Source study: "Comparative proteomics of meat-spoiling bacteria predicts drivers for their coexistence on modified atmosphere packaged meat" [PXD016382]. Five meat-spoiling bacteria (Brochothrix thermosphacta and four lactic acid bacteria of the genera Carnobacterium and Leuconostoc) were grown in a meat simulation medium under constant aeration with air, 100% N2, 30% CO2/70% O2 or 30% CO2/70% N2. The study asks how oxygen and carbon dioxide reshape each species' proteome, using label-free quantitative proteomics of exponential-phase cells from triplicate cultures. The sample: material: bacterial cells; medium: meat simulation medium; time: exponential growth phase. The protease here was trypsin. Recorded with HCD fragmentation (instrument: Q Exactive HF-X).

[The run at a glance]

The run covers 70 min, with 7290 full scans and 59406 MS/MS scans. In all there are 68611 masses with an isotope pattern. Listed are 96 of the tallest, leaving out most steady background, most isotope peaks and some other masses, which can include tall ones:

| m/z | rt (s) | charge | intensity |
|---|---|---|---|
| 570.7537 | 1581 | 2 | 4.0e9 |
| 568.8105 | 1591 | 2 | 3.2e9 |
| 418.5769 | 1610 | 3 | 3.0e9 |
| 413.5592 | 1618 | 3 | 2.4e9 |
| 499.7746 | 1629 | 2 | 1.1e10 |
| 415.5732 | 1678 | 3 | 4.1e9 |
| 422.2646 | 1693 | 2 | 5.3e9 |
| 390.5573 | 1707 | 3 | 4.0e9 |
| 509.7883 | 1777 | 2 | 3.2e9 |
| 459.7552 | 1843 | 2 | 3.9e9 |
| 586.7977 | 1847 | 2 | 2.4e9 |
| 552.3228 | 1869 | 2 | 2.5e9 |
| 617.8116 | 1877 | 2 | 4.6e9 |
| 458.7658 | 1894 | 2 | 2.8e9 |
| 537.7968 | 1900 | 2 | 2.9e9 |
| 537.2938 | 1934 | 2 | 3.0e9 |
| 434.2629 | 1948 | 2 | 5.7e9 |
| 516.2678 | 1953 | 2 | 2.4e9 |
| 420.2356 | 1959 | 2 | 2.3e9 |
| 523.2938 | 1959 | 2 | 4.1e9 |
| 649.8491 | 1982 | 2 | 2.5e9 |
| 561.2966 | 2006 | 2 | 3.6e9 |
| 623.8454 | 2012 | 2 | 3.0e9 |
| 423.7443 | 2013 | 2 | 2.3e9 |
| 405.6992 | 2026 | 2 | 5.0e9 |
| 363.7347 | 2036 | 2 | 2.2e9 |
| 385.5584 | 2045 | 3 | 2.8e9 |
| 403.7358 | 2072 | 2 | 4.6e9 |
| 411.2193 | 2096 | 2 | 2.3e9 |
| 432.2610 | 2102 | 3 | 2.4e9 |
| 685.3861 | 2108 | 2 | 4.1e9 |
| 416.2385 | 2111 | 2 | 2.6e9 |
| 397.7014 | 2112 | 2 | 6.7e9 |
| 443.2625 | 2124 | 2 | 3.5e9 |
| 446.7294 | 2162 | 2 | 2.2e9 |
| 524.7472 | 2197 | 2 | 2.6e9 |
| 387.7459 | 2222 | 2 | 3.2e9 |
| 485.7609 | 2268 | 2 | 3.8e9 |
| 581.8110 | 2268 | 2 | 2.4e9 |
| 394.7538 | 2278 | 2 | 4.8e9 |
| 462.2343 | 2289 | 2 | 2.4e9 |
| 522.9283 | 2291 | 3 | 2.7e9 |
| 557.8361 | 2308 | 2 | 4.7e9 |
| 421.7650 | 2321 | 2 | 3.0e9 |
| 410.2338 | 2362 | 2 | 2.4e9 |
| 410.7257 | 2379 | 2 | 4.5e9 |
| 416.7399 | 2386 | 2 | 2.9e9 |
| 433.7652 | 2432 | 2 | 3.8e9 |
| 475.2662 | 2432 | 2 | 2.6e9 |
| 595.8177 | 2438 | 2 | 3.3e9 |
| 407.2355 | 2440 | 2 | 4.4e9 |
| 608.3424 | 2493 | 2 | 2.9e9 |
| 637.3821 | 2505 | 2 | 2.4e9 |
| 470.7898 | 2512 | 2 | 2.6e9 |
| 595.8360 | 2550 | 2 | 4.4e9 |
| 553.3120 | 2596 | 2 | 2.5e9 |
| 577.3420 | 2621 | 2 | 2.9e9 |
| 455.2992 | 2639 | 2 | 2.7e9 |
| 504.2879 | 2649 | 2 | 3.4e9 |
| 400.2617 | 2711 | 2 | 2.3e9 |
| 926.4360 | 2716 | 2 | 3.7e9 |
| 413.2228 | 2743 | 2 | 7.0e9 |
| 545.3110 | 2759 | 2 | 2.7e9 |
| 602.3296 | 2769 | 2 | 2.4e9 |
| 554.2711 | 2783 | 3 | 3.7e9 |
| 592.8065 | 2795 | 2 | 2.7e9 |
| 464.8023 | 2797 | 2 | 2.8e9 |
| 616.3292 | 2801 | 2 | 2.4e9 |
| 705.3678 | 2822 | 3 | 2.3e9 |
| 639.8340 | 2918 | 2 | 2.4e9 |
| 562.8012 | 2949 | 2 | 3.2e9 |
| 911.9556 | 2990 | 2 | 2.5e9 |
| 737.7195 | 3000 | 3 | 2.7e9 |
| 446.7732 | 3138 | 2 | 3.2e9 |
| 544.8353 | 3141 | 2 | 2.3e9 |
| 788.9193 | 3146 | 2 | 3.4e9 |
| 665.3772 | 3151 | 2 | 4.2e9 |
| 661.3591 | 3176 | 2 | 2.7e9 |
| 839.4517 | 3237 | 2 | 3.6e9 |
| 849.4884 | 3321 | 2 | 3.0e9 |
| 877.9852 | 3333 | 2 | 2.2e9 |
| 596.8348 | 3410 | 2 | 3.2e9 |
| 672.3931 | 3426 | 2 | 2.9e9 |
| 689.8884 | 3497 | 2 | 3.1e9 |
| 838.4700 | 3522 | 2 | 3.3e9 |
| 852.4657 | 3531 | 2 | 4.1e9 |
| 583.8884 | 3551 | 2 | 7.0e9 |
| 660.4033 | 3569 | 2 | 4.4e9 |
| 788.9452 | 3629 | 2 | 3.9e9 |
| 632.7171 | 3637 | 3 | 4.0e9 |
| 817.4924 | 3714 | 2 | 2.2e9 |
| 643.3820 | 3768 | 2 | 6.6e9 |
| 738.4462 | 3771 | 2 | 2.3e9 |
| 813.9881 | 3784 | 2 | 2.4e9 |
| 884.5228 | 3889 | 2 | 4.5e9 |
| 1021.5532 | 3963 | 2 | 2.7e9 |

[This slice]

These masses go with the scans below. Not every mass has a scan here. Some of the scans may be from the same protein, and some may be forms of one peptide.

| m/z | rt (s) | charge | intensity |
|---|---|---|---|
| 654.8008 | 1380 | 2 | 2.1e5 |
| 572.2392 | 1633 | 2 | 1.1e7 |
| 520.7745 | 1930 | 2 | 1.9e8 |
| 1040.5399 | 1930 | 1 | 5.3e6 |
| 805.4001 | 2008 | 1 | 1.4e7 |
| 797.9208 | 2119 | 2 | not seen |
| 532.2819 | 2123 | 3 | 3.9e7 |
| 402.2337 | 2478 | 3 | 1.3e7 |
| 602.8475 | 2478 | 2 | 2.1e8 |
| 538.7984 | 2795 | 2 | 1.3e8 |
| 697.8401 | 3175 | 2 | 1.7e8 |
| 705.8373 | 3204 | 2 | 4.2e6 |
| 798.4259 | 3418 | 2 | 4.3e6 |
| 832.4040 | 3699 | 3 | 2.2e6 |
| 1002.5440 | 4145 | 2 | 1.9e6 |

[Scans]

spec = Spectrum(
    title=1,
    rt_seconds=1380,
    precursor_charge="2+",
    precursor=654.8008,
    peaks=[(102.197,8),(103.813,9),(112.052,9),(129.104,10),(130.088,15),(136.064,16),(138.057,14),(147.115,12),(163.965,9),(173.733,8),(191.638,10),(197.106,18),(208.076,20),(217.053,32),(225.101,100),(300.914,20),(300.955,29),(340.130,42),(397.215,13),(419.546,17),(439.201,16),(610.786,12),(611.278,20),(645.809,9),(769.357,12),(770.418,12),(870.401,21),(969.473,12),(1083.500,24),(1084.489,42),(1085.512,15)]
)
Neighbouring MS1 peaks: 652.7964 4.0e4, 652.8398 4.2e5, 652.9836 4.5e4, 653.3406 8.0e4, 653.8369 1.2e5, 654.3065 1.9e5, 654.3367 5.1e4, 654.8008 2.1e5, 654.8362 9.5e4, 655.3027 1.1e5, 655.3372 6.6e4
Interpreted peaks: 147.115 = y1 | 397.215 = y3 | 769.357 = y6 | 870.401 = y7 | 969.473 = y8 | 1084.489 = y9 | 611.278 = y10²⁺ | 225.101 = b2 | 340.130 = b3 | 439.201 = b4 | 129.104 = y1-H2O | 130.088 = y1-NH3 | 197.106 = a2
Likeliest peptide: SHDVTN(deam)QESYK [fair, 80%]; else SHDVTNQ(deam)ESYK [speculative, 15%]
Protein: Glucose-6-phosphate 1-dehydrogenase (zwf, A0A1D2LZM3)

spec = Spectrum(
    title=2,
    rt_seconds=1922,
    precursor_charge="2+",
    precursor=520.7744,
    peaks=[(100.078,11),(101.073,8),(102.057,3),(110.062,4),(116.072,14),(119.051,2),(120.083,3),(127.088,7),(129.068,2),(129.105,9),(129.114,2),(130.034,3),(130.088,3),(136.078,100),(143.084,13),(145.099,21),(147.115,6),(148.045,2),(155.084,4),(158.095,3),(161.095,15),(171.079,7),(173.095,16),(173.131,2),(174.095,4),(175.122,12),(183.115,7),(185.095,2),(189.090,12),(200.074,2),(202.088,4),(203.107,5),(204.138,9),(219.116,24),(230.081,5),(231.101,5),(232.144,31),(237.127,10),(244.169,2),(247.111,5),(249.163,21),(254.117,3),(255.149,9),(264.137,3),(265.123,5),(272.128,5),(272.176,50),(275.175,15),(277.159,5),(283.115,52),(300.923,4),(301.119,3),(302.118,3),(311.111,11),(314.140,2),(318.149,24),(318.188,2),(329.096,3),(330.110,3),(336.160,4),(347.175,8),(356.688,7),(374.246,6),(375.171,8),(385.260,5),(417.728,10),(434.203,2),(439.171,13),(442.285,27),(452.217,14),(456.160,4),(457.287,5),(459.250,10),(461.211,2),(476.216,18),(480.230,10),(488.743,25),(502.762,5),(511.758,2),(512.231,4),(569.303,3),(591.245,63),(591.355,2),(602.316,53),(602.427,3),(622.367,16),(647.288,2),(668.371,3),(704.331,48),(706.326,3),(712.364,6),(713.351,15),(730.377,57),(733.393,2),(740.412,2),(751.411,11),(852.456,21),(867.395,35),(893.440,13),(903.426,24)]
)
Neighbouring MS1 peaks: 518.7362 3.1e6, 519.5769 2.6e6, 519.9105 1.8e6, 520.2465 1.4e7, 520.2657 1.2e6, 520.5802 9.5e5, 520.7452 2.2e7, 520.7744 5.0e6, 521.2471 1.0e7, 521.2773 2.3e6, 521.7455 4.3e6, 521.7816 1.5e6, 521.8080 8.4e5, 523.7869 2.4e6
Interpreted peaks: 147.115 = y1 | 204.138 = y2 | 275.175 = y3 | 374.246 = y4 | 622.367 = y6 | 751.411 = y7 | 852.456 = y8 | 189.090 = b2 | 129.105 = y1-H2O | 130.088 = y1-NH3 | 733.393 = y7-H2O | 417.728 = y8-H2O²⁺ | 171.079 = b2-H2O | 272.128 = b3-H2O | 161.095 = a2 | 102.057 = immonium E | 120.083 = immonium F
Likeliest peptide: STTETFVAGK [good, 90%]
Protein: Glucose-6-phosphate 1-dehydrogenase (zwf, A0A1D2LZM3)
Further peaks fit a co-eluting peptide: M(ox)YQC(cam)GLPR [z=2] - 175.122 = y1 | 272.176 = y2 | 311.111 = b2 | 385.260 = y3 | 439.171 = b3 | 442.285 = y4 | 602.316 = y5 | 730.377 = y6 | 893.440 = y7

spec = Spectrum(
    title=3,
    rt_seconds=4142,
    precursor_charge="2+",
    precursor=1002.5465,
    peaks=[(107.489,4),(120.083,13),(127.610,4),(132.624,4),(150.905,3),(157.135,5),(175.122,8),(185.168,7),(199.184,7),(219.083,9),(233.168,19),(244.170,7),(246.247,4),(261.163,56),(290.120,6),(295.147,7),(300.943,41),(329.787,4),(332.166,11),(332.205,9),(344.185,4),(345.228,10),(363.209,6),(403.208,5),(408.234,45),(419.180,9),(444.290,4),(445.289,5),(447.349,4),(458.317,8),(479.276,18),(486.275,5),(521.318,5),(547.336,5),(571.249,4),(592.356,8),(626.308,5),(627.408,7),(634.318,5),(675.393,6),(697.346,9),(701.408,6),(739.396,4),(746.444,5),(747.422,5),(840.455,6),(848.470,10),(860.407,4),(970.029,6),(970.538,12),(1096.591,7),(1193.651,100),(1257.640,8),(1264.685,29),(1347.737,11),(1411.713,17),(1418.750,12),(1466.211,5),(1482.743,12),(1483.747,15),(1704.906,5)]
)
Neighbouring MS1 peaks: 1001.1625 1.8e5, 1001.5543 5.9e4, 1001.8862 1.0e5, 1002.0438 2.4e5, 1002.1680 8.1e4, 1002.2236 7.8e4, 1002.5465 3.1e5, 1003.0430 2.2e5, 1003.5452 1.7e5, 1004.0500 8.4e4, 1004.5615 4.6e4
Interpreted peaks: 175.122 = y1 | 345.228 = y3 | 458.317 = y4 | 701.408 = y6 | 848.470 = y7 | 1096.591 = y9 | 1193.651 = y10 | 1264.685 = y11 | 1411.713 = y12 | 1482.743 = y13 | 261.163 = b2 | 408.234 = b3 | 521.318 = b4 | 592.356 = b5 | 739.396 = b6 | 697.346 = y12-H2O²⁺ | 675.393 = b6-CH4SO | 233.168 = a2 | 219.083 = AM(ox) internal | 290.120 = AM(ox)A internal | 295.147 = FF internal | 332.166 = LAM(ox) internal | 403.208 = LAM(ox)A internal | 120.083 = immonium F | 1483.747 = y13 13C
Likeliest peptide: IFFLAM(ox)APTFFNEIAVR picked at isotope +1 [firm, 99%]
Protein: Glucose-6-phosphate 1-dehydrogenase (zwf, A0A1D2LZM3)

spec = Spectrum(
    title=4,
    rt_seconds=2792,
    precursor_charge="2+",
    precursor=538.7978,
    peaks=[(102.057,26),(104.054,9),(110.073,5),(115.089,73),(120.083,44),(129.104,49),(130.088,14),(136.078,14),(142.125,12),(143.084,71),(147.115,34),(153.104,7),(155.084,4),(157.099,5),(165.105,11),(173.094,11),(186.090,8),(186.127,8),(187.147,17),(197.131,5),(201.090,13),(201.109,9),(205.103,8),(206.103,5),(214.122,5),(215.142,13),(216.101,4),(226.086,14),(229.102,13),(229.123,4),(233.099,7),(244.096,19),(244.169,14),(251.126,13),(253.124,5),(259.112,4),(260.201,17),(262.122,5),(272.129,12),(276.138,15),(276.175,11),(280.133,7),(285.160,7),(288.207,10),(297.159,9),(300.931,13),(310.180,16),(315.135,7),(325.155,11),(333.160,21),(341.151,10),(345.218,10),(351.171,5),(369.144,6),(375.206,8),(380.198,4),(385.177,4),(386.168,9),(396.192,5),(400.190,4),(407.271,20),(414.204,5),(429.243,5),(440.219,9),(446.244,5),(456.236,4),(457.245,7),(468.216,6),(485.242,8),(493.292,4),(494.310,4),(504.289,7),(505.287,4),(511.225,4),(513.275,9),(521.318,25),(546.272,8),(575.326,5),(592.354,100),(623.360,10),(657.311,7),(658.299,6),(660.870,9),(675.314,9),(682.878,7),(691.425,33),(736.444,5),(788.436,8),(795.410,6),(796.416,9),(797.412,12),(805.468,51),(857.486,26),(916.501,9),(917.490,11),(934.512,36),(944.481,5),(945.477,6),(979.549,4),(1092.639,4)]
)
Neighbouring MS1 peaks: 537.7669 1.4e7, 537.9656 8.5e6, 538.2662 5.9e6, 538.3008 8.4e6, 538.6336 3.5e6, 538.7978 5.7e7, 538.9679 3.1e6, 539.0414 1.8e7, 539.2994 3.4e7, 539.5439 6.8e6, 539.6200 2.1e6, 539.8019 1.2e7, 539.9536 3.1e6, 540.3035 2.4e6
Interpreted peaks: 147.115 = y1 | 260.201 = y2 | 407.271 = y3 | 521.318 = y4 | 592.354 = y5 | 691.425 = y6 | 805.468 = y7 | 934.512 = y8 | 143.084 = b2 | 272.129 = b3 | 485.242 = b5 | 129.104 = y1-H2O | 130.088 = y1-NH3 | 504.289 = y4-NH3 | 575.326 = y5-NH3 | 788.436 = y7-NH3 | 916.501 = y8-H2O | 917.490 = y8-NH3 | 369.144 = b4-NH3 | 468.216 = b5-NH3 | 115.089 = a2 | 457.245 = a5 | 173.094 = AE-CO internal | 186.090 = AN internal | 186.127 = NV-CO internal | 201.090 = AE internal | 214.122 = NV internal | 216.101 = EN-CO internal | 226.086 = EN-H2O internal | 244.096 = EN internal | 262.122 = NF internal | 285.160 = NVA internal | 315.135 = AEN internal | 333.160 = ANF internal | 375.206 = NFL internal | 414.204 = AENV internal | 446.244 = ANFL internal | 102.057 = immonium E | 120.083 = immonium F
Likeliest peptide: AAENVANFLK [firm, 99%]
Protein: Single-stranded DNA-binding protein (ssbA, A0A1D2M051)

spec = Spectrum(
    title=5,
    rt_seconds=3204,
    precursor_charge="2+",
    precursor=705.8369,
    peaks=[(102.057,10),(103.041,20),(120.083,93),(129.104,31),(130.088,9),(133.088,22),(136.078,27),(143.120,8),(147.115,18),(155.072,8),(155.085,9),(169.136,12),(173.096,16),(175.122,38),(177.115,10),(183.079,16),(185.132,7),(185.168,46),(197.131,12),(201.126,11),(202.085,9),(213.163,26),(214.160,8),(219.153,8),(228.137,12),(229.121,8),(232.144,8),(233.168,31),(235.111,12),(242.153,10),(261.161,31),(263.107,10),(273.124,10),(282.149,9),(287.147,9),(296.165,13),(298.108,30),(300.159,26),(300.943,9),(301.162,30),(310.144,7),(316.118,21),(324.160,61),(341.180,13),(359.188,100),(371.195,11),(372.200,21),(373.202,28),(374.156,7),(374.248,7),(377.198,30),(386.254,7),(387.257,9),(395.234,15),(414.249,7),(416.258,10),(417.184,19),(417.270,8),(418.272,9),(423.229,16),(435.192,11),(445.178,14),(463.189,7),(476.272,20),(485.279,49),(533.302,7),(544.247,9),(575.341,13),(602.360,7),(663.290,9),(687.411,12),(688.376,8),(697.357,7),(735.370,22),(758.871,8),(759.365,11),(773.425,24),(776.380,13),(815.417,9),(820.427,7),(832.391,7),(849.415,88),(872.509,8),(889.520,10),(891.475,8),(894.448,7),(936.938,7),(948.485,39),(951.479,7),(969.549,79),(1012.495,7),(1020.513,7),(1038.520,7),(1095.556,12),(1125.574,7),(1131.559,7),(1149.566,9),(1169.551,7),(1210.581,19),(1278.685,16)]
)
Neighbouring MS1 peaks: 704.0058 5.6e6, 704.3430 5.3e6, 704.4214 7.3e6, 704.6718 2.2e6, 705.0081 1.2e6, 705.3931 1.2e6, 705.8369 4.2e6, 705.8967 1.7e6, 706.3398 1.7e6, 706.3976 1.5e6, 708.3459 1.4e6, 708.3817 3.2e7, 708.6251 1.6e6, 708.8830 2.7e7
Interpreted peaks: 175.122 = y1 | 377.198 = y2 | 476.272 = y3 | 575.341 = y4 | 735.370 = y5 | 849.415 = y6 | 948.485 = y7 | 1095.556 = y8 | 1210.581 = y9 | 316.118 = b3 | 463.189 = b4 | 359.188 = y2-H2O | 832.391 = y6-NH3 | 183.079 = b2-H2O | 298.108 = b3-H2O | 445.178 = b4-H2O | 544.247 = b5-H2O | 102.057 = a1 | 173.096 = a2 | 435.192 = a4 | 374.156 = VNC(cam) internal | 120.083 = immonium F
Likeliest peptide: EADFVNC(cam)VVW(ox)R [good, 90%]
Protein: Single-stranded DNA-binding protein (ssbA, A0A1D2M051)

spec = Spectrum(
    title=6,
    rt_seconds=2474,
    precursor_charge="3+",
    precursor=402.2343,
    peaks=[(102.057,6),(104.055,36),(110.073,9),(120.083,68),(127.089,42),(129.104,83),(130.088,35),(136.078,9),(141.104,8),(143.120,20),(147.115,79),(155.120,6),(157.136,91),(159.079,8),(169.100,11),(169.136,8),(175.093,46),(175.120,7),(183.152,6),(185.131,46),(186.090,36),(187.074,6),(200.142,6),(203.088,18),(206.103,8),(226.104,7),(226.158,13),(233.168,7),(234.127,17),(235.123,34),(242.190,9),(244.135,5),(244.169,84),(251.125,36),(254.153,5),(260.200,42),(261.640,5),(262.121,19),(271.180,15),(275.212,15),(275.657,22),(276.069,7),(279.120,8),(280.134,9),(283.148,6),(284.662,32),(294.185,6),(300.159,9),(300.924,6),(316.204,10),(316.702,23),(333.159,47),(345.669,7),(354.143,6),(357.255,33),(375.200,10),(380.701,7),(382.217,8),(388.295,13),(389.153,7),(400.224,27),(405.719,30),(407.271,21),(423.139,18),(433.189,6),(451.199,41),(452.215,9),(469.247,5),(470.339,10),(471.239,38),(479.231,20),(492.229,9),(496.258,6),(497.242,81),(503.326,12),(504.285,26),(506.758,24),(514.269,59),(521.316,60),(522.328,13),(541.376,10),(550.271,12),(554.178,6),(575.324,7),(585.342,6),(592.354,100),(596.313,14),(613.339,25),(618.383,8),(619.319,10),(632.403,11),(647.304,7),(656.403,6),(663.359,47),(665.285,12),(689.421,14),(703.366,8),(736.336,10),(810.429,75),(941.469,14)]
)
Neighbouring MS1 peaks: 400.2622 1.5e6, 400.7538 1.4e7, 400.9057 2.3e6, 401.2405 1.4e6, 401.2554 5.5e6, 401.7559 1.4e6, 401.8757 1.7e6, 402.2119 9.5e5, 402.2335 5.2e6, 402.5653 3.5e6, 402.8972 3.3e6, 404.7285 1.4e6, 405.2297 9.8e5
Against scan 4, the neutral mass is about 128.10 Da heavier. Shared peaks include that scan's y1, y2, y3, y4 and y5. Moved by the same mass: scan 4's b2 to 271.180 (b3 here), b3 to 400.224 (b4 here), b5 to 613.339 (b6 here).
Interpreted peaks: 147.115 = y1 | 260.200 = y2 | 407.271 = y3 | 521.316 = y4 | 592.354 = y5 | 200.142 = b2 | 271.180 = b3 | 400.224 = b4 | 514.269 = b5 | 613.339 = b6 | 129.104 = y1-H2O | 130.088 = y1-NH3 | 242.190 = y2-H2O | 504.285 = y4-NH3 | 575.324 = y5-NH3 | 254.153 = b3-NH3 | 127.089 = b3-H2O²⁺ | 382.217 = b4-H2O | 496.258 = b5-H2O | 497.242 = b5-NH3 | 596.313 = b6-NH3 | 585.342 = a6 | 333.159 = ANF internal | 102.057 = immonium E | 120.083 = immonium F
Likeliest peptide: KAAENVANFLK [firm, 99%]
Protein: Single-stranded DNA-binding protein (ssbA, A0A1D2M051)

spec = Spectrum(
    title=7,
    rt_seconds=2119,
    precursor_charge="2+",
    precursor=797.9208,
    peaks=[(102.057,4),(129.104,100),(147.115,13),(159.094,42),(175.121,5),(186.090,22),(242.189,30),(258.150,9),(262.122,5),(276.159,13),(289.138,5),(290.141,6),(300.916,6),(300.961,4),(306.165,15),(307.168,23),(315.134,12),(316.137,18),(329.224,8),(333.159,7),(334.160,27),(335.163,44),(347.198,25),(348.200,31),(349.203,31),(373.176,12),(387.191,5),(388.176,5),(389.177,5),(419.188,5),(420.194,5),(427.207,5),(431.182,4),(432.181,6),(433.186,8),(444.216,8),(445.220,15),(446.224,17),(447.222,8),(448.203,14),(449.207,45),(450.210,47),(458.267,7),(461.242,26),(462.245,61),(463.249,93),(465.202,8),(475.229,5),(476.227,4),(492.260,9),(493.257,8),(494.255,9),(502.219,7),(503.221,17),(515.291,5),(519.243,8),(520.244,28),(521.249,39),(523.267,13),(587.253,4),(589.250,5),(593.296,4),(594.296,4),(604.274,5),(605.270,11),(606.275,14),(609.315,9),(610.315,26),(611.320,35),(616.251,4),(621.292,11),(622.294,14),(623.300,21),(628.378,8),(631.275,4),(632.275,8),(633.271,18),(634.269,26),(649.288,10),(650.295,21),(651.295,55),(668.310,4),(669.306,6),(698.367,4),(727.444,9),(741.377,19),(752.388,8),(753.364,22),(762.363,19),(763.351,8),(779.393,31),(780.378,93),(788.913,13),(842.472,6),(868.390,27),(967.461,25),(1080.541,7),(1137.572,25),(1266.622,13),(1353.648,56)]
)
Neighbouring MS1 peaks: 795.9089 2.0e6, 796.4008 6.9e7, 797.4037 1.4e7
Interpreted peaks: 175.121 = y1 | 523.267 = y4 | 753.364 = y6 | 868.390 = y7 | 967.461 = y8 | 1080.541 = y9 | 1137.572 = y10 | 1266.622 = y11 | 1353.648 = y12 | 741.377 = y13²⁺ | 242.189 = b2 | 329.224 = b3 | 458.267 = b4 | 515.291 = b5 | 628.378 = b6 | 727.444 = b7 | 842.472 = b8 | 475.229 = y8-H2O²⁺ | 788.913 = p-H2O²⁺ | 387.191 = SEGL internal | 102.057 = immonium E
Likeliest peptide: LKSEGLVDTEGYQR [firm, 99%]
Protein: Glucose-6-phosphate 1-dehydrogenase (zwf, A0A1D2LZM3)

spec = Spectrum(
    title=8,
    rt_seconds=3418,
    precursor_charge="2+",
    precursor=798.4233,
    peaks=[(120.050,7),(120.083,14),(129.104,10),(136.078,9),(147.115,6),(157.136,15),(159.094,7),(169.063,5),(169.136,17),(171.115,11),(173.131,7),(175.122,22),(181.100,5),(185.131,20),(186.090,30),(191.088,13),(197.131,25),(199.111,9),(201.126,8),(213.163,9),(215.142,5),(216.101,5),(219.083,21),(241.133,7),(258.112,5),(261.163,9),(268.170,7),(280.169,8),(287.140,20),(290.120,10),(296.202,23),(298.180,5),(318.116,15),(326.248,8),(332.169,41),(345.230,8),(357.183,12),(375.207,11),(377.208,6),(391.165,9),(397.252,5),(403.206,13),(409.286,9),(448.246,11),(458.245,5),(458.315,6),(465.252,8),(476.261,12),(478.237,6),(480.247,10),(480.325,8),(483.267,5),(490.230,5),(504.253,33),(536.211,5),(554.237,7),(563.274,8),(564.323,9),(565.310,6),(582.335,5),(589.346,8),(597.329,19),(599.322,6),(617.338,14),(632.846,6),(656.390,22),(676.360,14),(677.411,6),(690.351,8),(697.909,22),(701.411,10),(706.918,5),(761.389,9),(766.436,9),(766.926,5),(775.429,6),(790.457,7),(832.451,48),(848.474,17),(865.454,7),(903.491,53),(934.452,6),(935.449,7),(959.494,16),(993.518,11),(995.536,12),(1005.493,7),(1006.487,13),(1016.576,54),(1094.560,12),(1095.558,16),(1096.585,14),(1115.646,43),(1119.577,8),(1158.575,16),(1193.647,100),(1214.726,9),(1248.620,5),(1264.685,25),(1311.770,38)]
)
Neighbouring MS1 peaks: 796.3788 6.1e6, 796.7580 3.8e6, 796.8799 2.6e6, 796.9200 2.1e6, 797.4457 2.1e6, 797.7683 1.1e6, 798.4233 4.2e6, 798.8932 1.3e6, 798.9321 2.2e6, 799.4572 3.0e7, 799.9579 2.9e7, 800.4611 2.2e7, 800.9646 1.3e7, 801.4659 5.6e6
Interpreted peaks: 175.122 = y1 | 345.230 = y3 | 458.315 = y4 | 701.411 = y6 | 848.474 = y7 | 995.536 = y8 | 1096.585 = y9 | 1193.647 = y10 | 597.329 = y10²⁺ | 1264.685 = y11 | 632.846 = y11²⁺ | 185.131 = b2 | 332.169 = b3 | 403.206 = b4 | 268.170 = b3-CH4SO | 157.136 = a2 | 290.120 = AM(ox)A internal | 357.183 = NEI internal | 391.165 = FNE internal | 504.253 = FNEI internal | 120.083 = immonium F
Likeliest peptide: LAM(ox)APTFFNEIAVR [firm, 99%]
Protein: Glucose-6-phosphate 1-dehydrogenase (zwf, A0A1D2LZM3)

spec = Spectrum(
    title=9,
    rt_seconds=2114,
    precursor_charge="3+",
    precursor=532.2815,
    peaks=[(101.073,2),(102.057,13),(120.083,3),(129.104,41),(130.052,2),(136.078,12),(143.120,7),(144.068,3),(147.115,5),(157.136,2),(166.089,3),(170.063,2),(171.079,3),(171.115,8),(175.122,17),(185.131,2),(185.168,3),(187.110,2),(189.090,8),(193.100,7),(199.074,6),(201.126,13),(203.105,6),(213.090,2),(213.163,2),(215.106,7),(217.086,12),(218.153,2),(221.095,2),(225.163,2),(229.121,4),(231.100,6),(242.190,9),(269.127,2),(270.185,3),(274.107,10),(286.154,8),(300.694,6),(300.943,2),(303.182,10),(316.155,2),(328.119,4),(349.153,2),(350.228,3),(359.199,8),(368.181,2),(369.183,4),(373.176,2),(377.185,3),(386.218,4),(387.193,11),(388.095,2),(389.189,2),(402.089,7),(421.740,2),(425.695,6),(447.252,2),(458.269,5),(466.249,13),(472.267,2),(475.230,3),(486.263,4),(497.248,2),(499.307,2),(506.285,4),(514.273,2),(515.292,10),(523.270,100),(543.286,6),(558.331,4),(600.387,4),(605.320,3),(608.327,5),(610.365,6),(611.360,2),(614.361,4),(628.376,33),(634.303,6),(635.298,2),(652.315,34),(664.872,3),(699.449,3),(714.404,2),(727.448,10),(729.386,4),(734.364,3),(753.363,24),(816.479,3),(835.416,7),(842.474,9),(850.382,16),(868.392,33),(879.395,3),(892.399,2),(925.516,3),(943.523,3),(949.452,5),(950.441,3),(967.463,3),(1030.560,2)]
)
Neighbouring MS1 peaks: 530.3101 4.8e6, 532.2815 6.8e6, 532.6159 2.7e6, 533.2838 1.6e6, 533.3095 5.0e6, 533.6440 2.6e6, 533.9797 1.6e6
Same neutral mass as scan 7, at another charge and at about the same time. Recurring here: that scan's b6, b7, b8, y1, y4, y6, y7 and y8.
Interpreted peaks: 175.122 = y1 | 303.182 = y2 | 466.249 = y3 | 523.270 = y4 | 652.315 = y5 | 753.363 = y6 | 377.185 = y6²⁺ | 868.392 = y7 | 967.463 = y8 | 242.190 = b2 | 458.269 = b4 | 515.292 = b5 | 628.376 = b6 | 727.448 = b7 | 842.474 = b8 | 421.740 = b8²⁺ | 943.523 = b9 | 472.267 = b9²⁺ | 286.154 = y2-NH3 | 634.303 = y5-H2O | 368.181 = y6-H2O²⁺ | 850.382 = y7-H2O | 425.695 = y7-H2O²⁺ | 949.452 = y8-H2O | 950.441 = y8-NH3 | 475.230 = y8-H2O²⁺ | 225.163 = b2-NH3 | 610.365 = b6-H2O | 925.516 = b9-H2O | 699.449 = a7 | 143.120 = GL-CO internal | 171.115 = GL internal | 185.168 = LV-CO internal | 187.110 = VD-CO internal | 189.090 = SE-CO internal | 193.100 = GY-CO internal | 199.074 = SE-H2O internal | 203.105 = TE-CO internal | 213.090 = TE-H2O internal | 213.163 = LV internal | 215.106 = VD internal | 217.086 = SE internal | 221.095 = GY internal | 231.100 = TE internal | 270.185 = GLV internal | 274.107 = SEG internal | 316.155 = VDT internal | 349.153 = GYQ internal | 387.193 = SEGL internal | 101.073 = immonium Q | 102.057 = immonium E | 136.078 = immonium Y
Likeliest peptide: LKSEGLVDTEGYQR [firm, 98%]
Protein: Glucose-6-phosphate 1-dehydrogenase (zwf, A0A1D2LZM3)

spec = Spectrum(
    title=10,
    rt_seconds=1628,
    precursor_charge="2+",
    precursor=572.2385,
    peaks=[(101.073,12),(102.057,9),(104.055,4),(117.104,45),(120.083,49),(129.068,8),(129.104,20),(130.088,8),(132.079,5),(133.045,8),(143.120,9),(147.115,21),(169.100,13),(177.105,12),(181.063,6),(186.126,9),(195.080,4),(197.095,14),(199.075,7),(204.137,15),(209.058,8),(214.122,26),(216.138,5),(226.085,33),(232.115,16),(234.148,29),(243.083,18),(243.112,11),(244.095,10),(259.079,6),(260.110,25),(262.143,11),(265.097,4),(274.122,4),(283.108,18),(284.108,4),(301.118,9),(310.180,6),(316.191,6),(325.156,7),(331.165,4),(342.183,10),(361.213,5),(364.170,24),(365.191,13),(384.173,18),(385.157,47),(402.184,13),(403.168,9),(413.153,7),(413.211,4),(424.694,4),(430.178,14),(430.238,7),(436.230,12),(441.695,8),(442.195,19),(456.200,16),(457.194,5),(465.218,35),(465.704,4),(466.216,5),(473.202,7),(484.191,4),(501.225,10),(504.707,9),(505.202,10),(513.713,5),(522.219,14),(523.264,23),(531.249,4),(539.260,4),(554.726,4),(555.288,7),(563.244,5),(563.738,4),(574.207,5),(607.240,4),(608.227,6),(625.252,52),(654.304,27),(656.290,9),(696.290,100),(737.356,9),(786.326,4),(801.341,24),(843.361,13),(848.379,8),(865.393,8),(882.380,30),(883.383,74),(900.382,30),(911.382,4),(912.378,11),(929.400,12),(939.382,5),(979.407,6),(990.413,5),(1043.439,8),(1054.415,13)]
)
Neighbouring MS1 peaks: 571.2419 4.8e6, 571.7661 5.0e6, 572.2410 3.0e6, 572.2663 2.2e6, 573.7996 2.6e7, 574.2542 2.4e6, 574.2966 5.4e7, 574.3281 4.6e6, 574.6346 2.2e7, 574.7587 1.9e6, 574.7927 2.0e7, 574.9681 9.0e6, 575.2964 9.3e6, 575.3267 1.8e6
Interpreted peaks: 147.115 = y1 | 204.137 = y2 | 364.170 = y3 | 465.218 = y4 | 625.252 = y5 | 696.290 = y6 | 843.361 = y7 | 900.382 = y8 | 244.095 = b2 | 301.118 = b3 | 129.104 = y1-H2O | 130.088 = y1-NH3 | 186.126 = y2-H2O | 607.240 = y5-H2O | 608.227 = y5-NH3 | 882.380 = y8-H2O | 226.085 = b2-H2O | 283.108 = b3-H2O | 430.178 = b4-H2O | 102.057 = a1 | 120.083 = immonium F | 133.045 = immonium C(cam)
Likeliest peptide: ENGFAC(cam)TC(cam)GK [firm, 99%]
Protein: Glucokinase (glcK, A0A1D2LU08)
Further peaks fit a co-eluting peptide: VNQMMSAM(ox)SK [z=2] - 214.122 = b2 | 234.148 = y2 | 342.183 = b3 | 539.260 = y5 | 801.341 = y7 | 929.400 = y8

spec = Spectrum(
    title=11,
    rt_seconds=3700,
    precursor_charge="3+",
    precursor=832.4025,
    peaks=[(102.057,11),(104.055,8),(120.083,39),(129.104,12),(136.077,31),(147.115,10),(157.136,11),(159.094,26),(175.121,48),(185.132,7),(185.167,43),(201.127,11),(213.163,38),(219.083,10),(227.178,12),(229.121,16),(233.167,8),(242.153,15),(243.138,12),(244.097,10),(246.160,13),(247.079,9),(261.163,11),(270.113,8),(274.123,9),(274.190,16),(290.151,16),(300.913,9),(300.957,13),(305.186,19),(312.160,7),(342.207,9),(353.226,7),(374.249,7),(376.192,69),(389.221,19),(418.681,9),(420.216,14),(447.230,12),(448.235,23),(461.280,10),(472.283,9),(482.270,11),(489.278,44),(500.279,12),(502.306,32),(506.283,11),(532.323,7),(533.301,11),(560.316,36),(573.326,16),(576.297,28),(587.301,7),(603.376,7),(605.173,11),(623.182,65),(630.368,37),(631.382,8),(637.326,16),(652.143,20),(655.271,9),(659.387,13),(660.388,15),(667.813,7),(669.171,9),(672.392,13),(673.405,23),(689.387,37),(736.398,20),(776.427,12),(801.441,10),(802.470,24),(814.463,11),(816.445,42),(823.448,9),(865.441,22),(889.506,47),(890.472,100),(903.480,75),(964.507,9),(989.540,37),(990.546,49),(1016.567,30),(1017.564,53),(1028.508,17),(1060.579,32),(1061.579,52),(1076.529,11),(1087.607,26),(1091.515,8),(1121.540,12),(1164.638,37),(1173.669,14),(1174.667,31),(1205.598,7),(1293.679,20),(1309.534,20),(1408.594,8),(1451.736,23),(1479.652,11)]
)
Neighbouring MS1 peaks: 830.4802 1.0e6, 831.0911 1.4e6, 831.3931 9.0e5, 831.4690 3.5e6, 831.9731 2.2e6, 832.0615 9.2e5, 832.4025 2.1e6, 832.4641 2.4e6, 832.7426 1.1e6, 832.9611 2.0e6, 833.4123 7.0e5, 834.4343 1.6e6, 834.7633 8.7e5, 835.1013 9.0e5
Interpreted peaks: 175.121 = y1 | 290.151 = y2 | 389.221 = y3 | 502.306 = y4 | 630.368 = y5 | 816.445 = y6 | 903.480 = y7 | 1016.567 = y8 | 1087.607 = y9 | 244.097 = b3 | 1309.534 = b11 | 1408.594 = b12 | 1479.652 = b13 | 500.279 = y8-NH3²⁺ | 102.057 = immonium E | 120.083 = immonium F | 136.077 = immonium Y | 159.094 = immonium W
Likeliest peptide: GDATYFSHWDEVALSWQLVDR [firm, 99%]
Protein: Glucose-6-phosphate 1-dehydrogenase (zwf, A0A1D2LZM3)
Further peaks fit a co-eluting peptide: IDFLLAVGGGSVIDGTK [z=2] - 147.115 = y1 | 229.121 = b2 | 305.186 = y3 | 376.192 = b3 | 420.216 = y4 | 489.278 = b4 | 533.301 = y5 | 673.405 = b6 | 776.427 = y8 | 890.472 = y10 | 989.540 = y11 | 1060.579 = y12 | 1173.669 = y13

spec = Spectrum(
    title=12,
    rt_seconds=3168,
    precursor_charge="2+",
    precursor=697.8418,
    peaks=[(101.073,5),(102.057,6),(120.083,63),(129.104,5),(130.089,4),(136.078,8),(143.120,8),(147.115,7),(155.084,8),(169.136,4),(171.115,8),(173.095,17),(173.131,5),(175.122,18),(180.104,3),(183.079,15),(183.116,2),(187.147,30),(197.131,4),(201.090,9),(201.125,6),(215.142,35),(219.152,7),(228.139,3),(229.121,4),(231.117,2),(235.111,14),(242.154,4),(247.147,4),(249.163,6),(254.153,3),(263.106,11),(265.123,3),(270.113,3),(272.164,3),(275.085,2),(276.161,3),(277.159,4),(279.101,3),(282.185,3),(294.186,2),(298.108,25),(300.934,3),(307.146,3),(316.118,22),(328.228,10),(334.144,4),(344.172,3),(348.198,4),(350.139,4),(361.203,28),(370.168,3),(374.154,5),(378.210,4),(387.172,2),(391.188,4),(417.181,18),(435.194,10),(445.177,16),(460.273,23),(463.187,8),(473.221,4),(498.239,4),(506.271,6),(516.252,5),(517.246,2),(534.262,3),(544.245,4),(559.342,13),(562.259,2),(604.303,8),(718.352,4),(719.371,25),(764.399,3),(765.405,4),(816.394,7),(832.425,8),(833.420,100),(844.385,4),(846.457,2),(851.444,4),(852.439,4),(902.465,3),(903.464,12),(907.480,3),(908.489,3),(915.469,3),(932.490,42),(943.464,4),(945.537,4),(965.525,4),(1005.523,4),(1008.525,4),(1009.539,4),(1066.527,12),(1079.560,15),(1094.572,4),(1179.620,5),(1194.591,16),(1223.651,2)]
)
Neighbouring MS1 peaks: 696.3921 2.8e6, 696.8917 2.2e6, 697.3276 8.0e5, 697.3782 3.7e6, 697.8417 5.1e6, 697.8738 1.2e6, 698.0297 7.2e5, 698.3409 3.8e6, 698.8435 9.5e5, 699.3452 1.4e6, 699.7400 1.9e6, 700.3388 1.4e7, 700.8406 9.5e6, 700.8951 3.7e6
Against scan 5, the neutral mass is about 15.99 Da lighter. Recurring here: scan 5's b3, b4 and y1. Moved by the same mass: that scan's y2 to 361.203, y3 to 460.273, y4 to 559.342, y5 to 719.371, y6 to 833.420.
Interpreted peaks: 175.122 = y1 | 361.203 = y2 | 460.273 = y3 | 559.342 = y4 | 719.371 = y5 | 833.420 = y6 | 932.490 = y7 | 1079.560 = y8 | 1194.591 = y9 | 201.090 = b2 | 316.118 = b3 | 463.187 = b4 | 562.259 = b5 | 816.394 = y6-NH3 | 915.469 = y7-NH3 | 183.079 = b2-H2O | 298.108 = b3-H2O | 445.177 = b4-H2O | 544.245 = b5-H2O | 102.057 = a1 | 173.095 = a2 | 435.194 = a4 | 534.262 = a5 | 219.152 = FV-CO internal | 235.111 = DF-CO internal | 247.147 = FV internal | 263.106 = DF internal | 275.085 = NC(cam) internal | 334.144 = ADF internal | 374.154 = VNC(cam) internal | 473.221 = VNC(cam)V internal | 120.083 = immonium F
Likeliest peptide: EADFVNC(cam)VVWR [firm, 99%]
Protein: Single-stranded DNA-binding protein (ssbA, A0A1D2M051)

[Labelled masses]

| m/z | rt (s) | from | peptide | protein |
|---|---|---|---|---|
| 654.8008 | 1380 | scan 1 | SHDVTN(deam)QESYK (site uncertain) | zwf |
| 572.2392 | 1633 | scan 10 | ENGFAC(cam)TC(cam)GK | glcK |
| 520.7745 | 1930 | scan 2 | STTETFVAGK | zwf |
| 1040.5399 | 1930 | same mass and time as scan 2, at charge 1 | STTETFVAGK | zwf |
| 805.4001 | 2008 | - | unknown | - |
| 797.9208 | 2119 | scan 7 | LKSEGLVDTEGYQR | zwf |
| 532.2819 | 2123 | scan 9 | LKSEGLVDTEGYQR | zwf |
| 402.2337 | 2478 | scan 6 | KAAENVANFLK | ssbA |
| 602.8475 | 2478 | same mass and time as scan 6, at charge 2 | KAAENVANFLK | ssbA |
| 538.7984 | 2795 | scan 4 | AAENVANFLK | ssbA |
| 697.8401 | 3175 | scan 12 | EADFVNC(cam)VVWR | ssbA |
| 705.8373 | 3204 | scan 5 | EADFVNC(cam)VVW(ox)R | ssbA |
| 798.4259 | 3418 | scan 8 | LAM(ox)APTFFNEIAVR | zwf |
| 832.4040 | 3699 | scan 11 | GDATYFSHWDEVALSWQLVDR | zwf |
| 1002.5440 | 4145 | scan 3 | IFFLAM(ox)APTFFNEIAVR picked at isotope +1 | zwf |

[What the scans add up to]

- Scans 1, 2, 3, 7, 8, 9 and 11: 6 peptides of Glucose-6-phosphate 1-dehydrogenase (zwf, A0A1D2LZM3). These scans cover residues 85-95, 115-145, 314-323 and 429-449 of its 489 residues.
- Scans 4, 5, 6 and 12: 3 peptides of Single-stranded DNA-binding protein (ssbA, A0A1D2M051). These scans cover residues 45-66 of its 179 residues.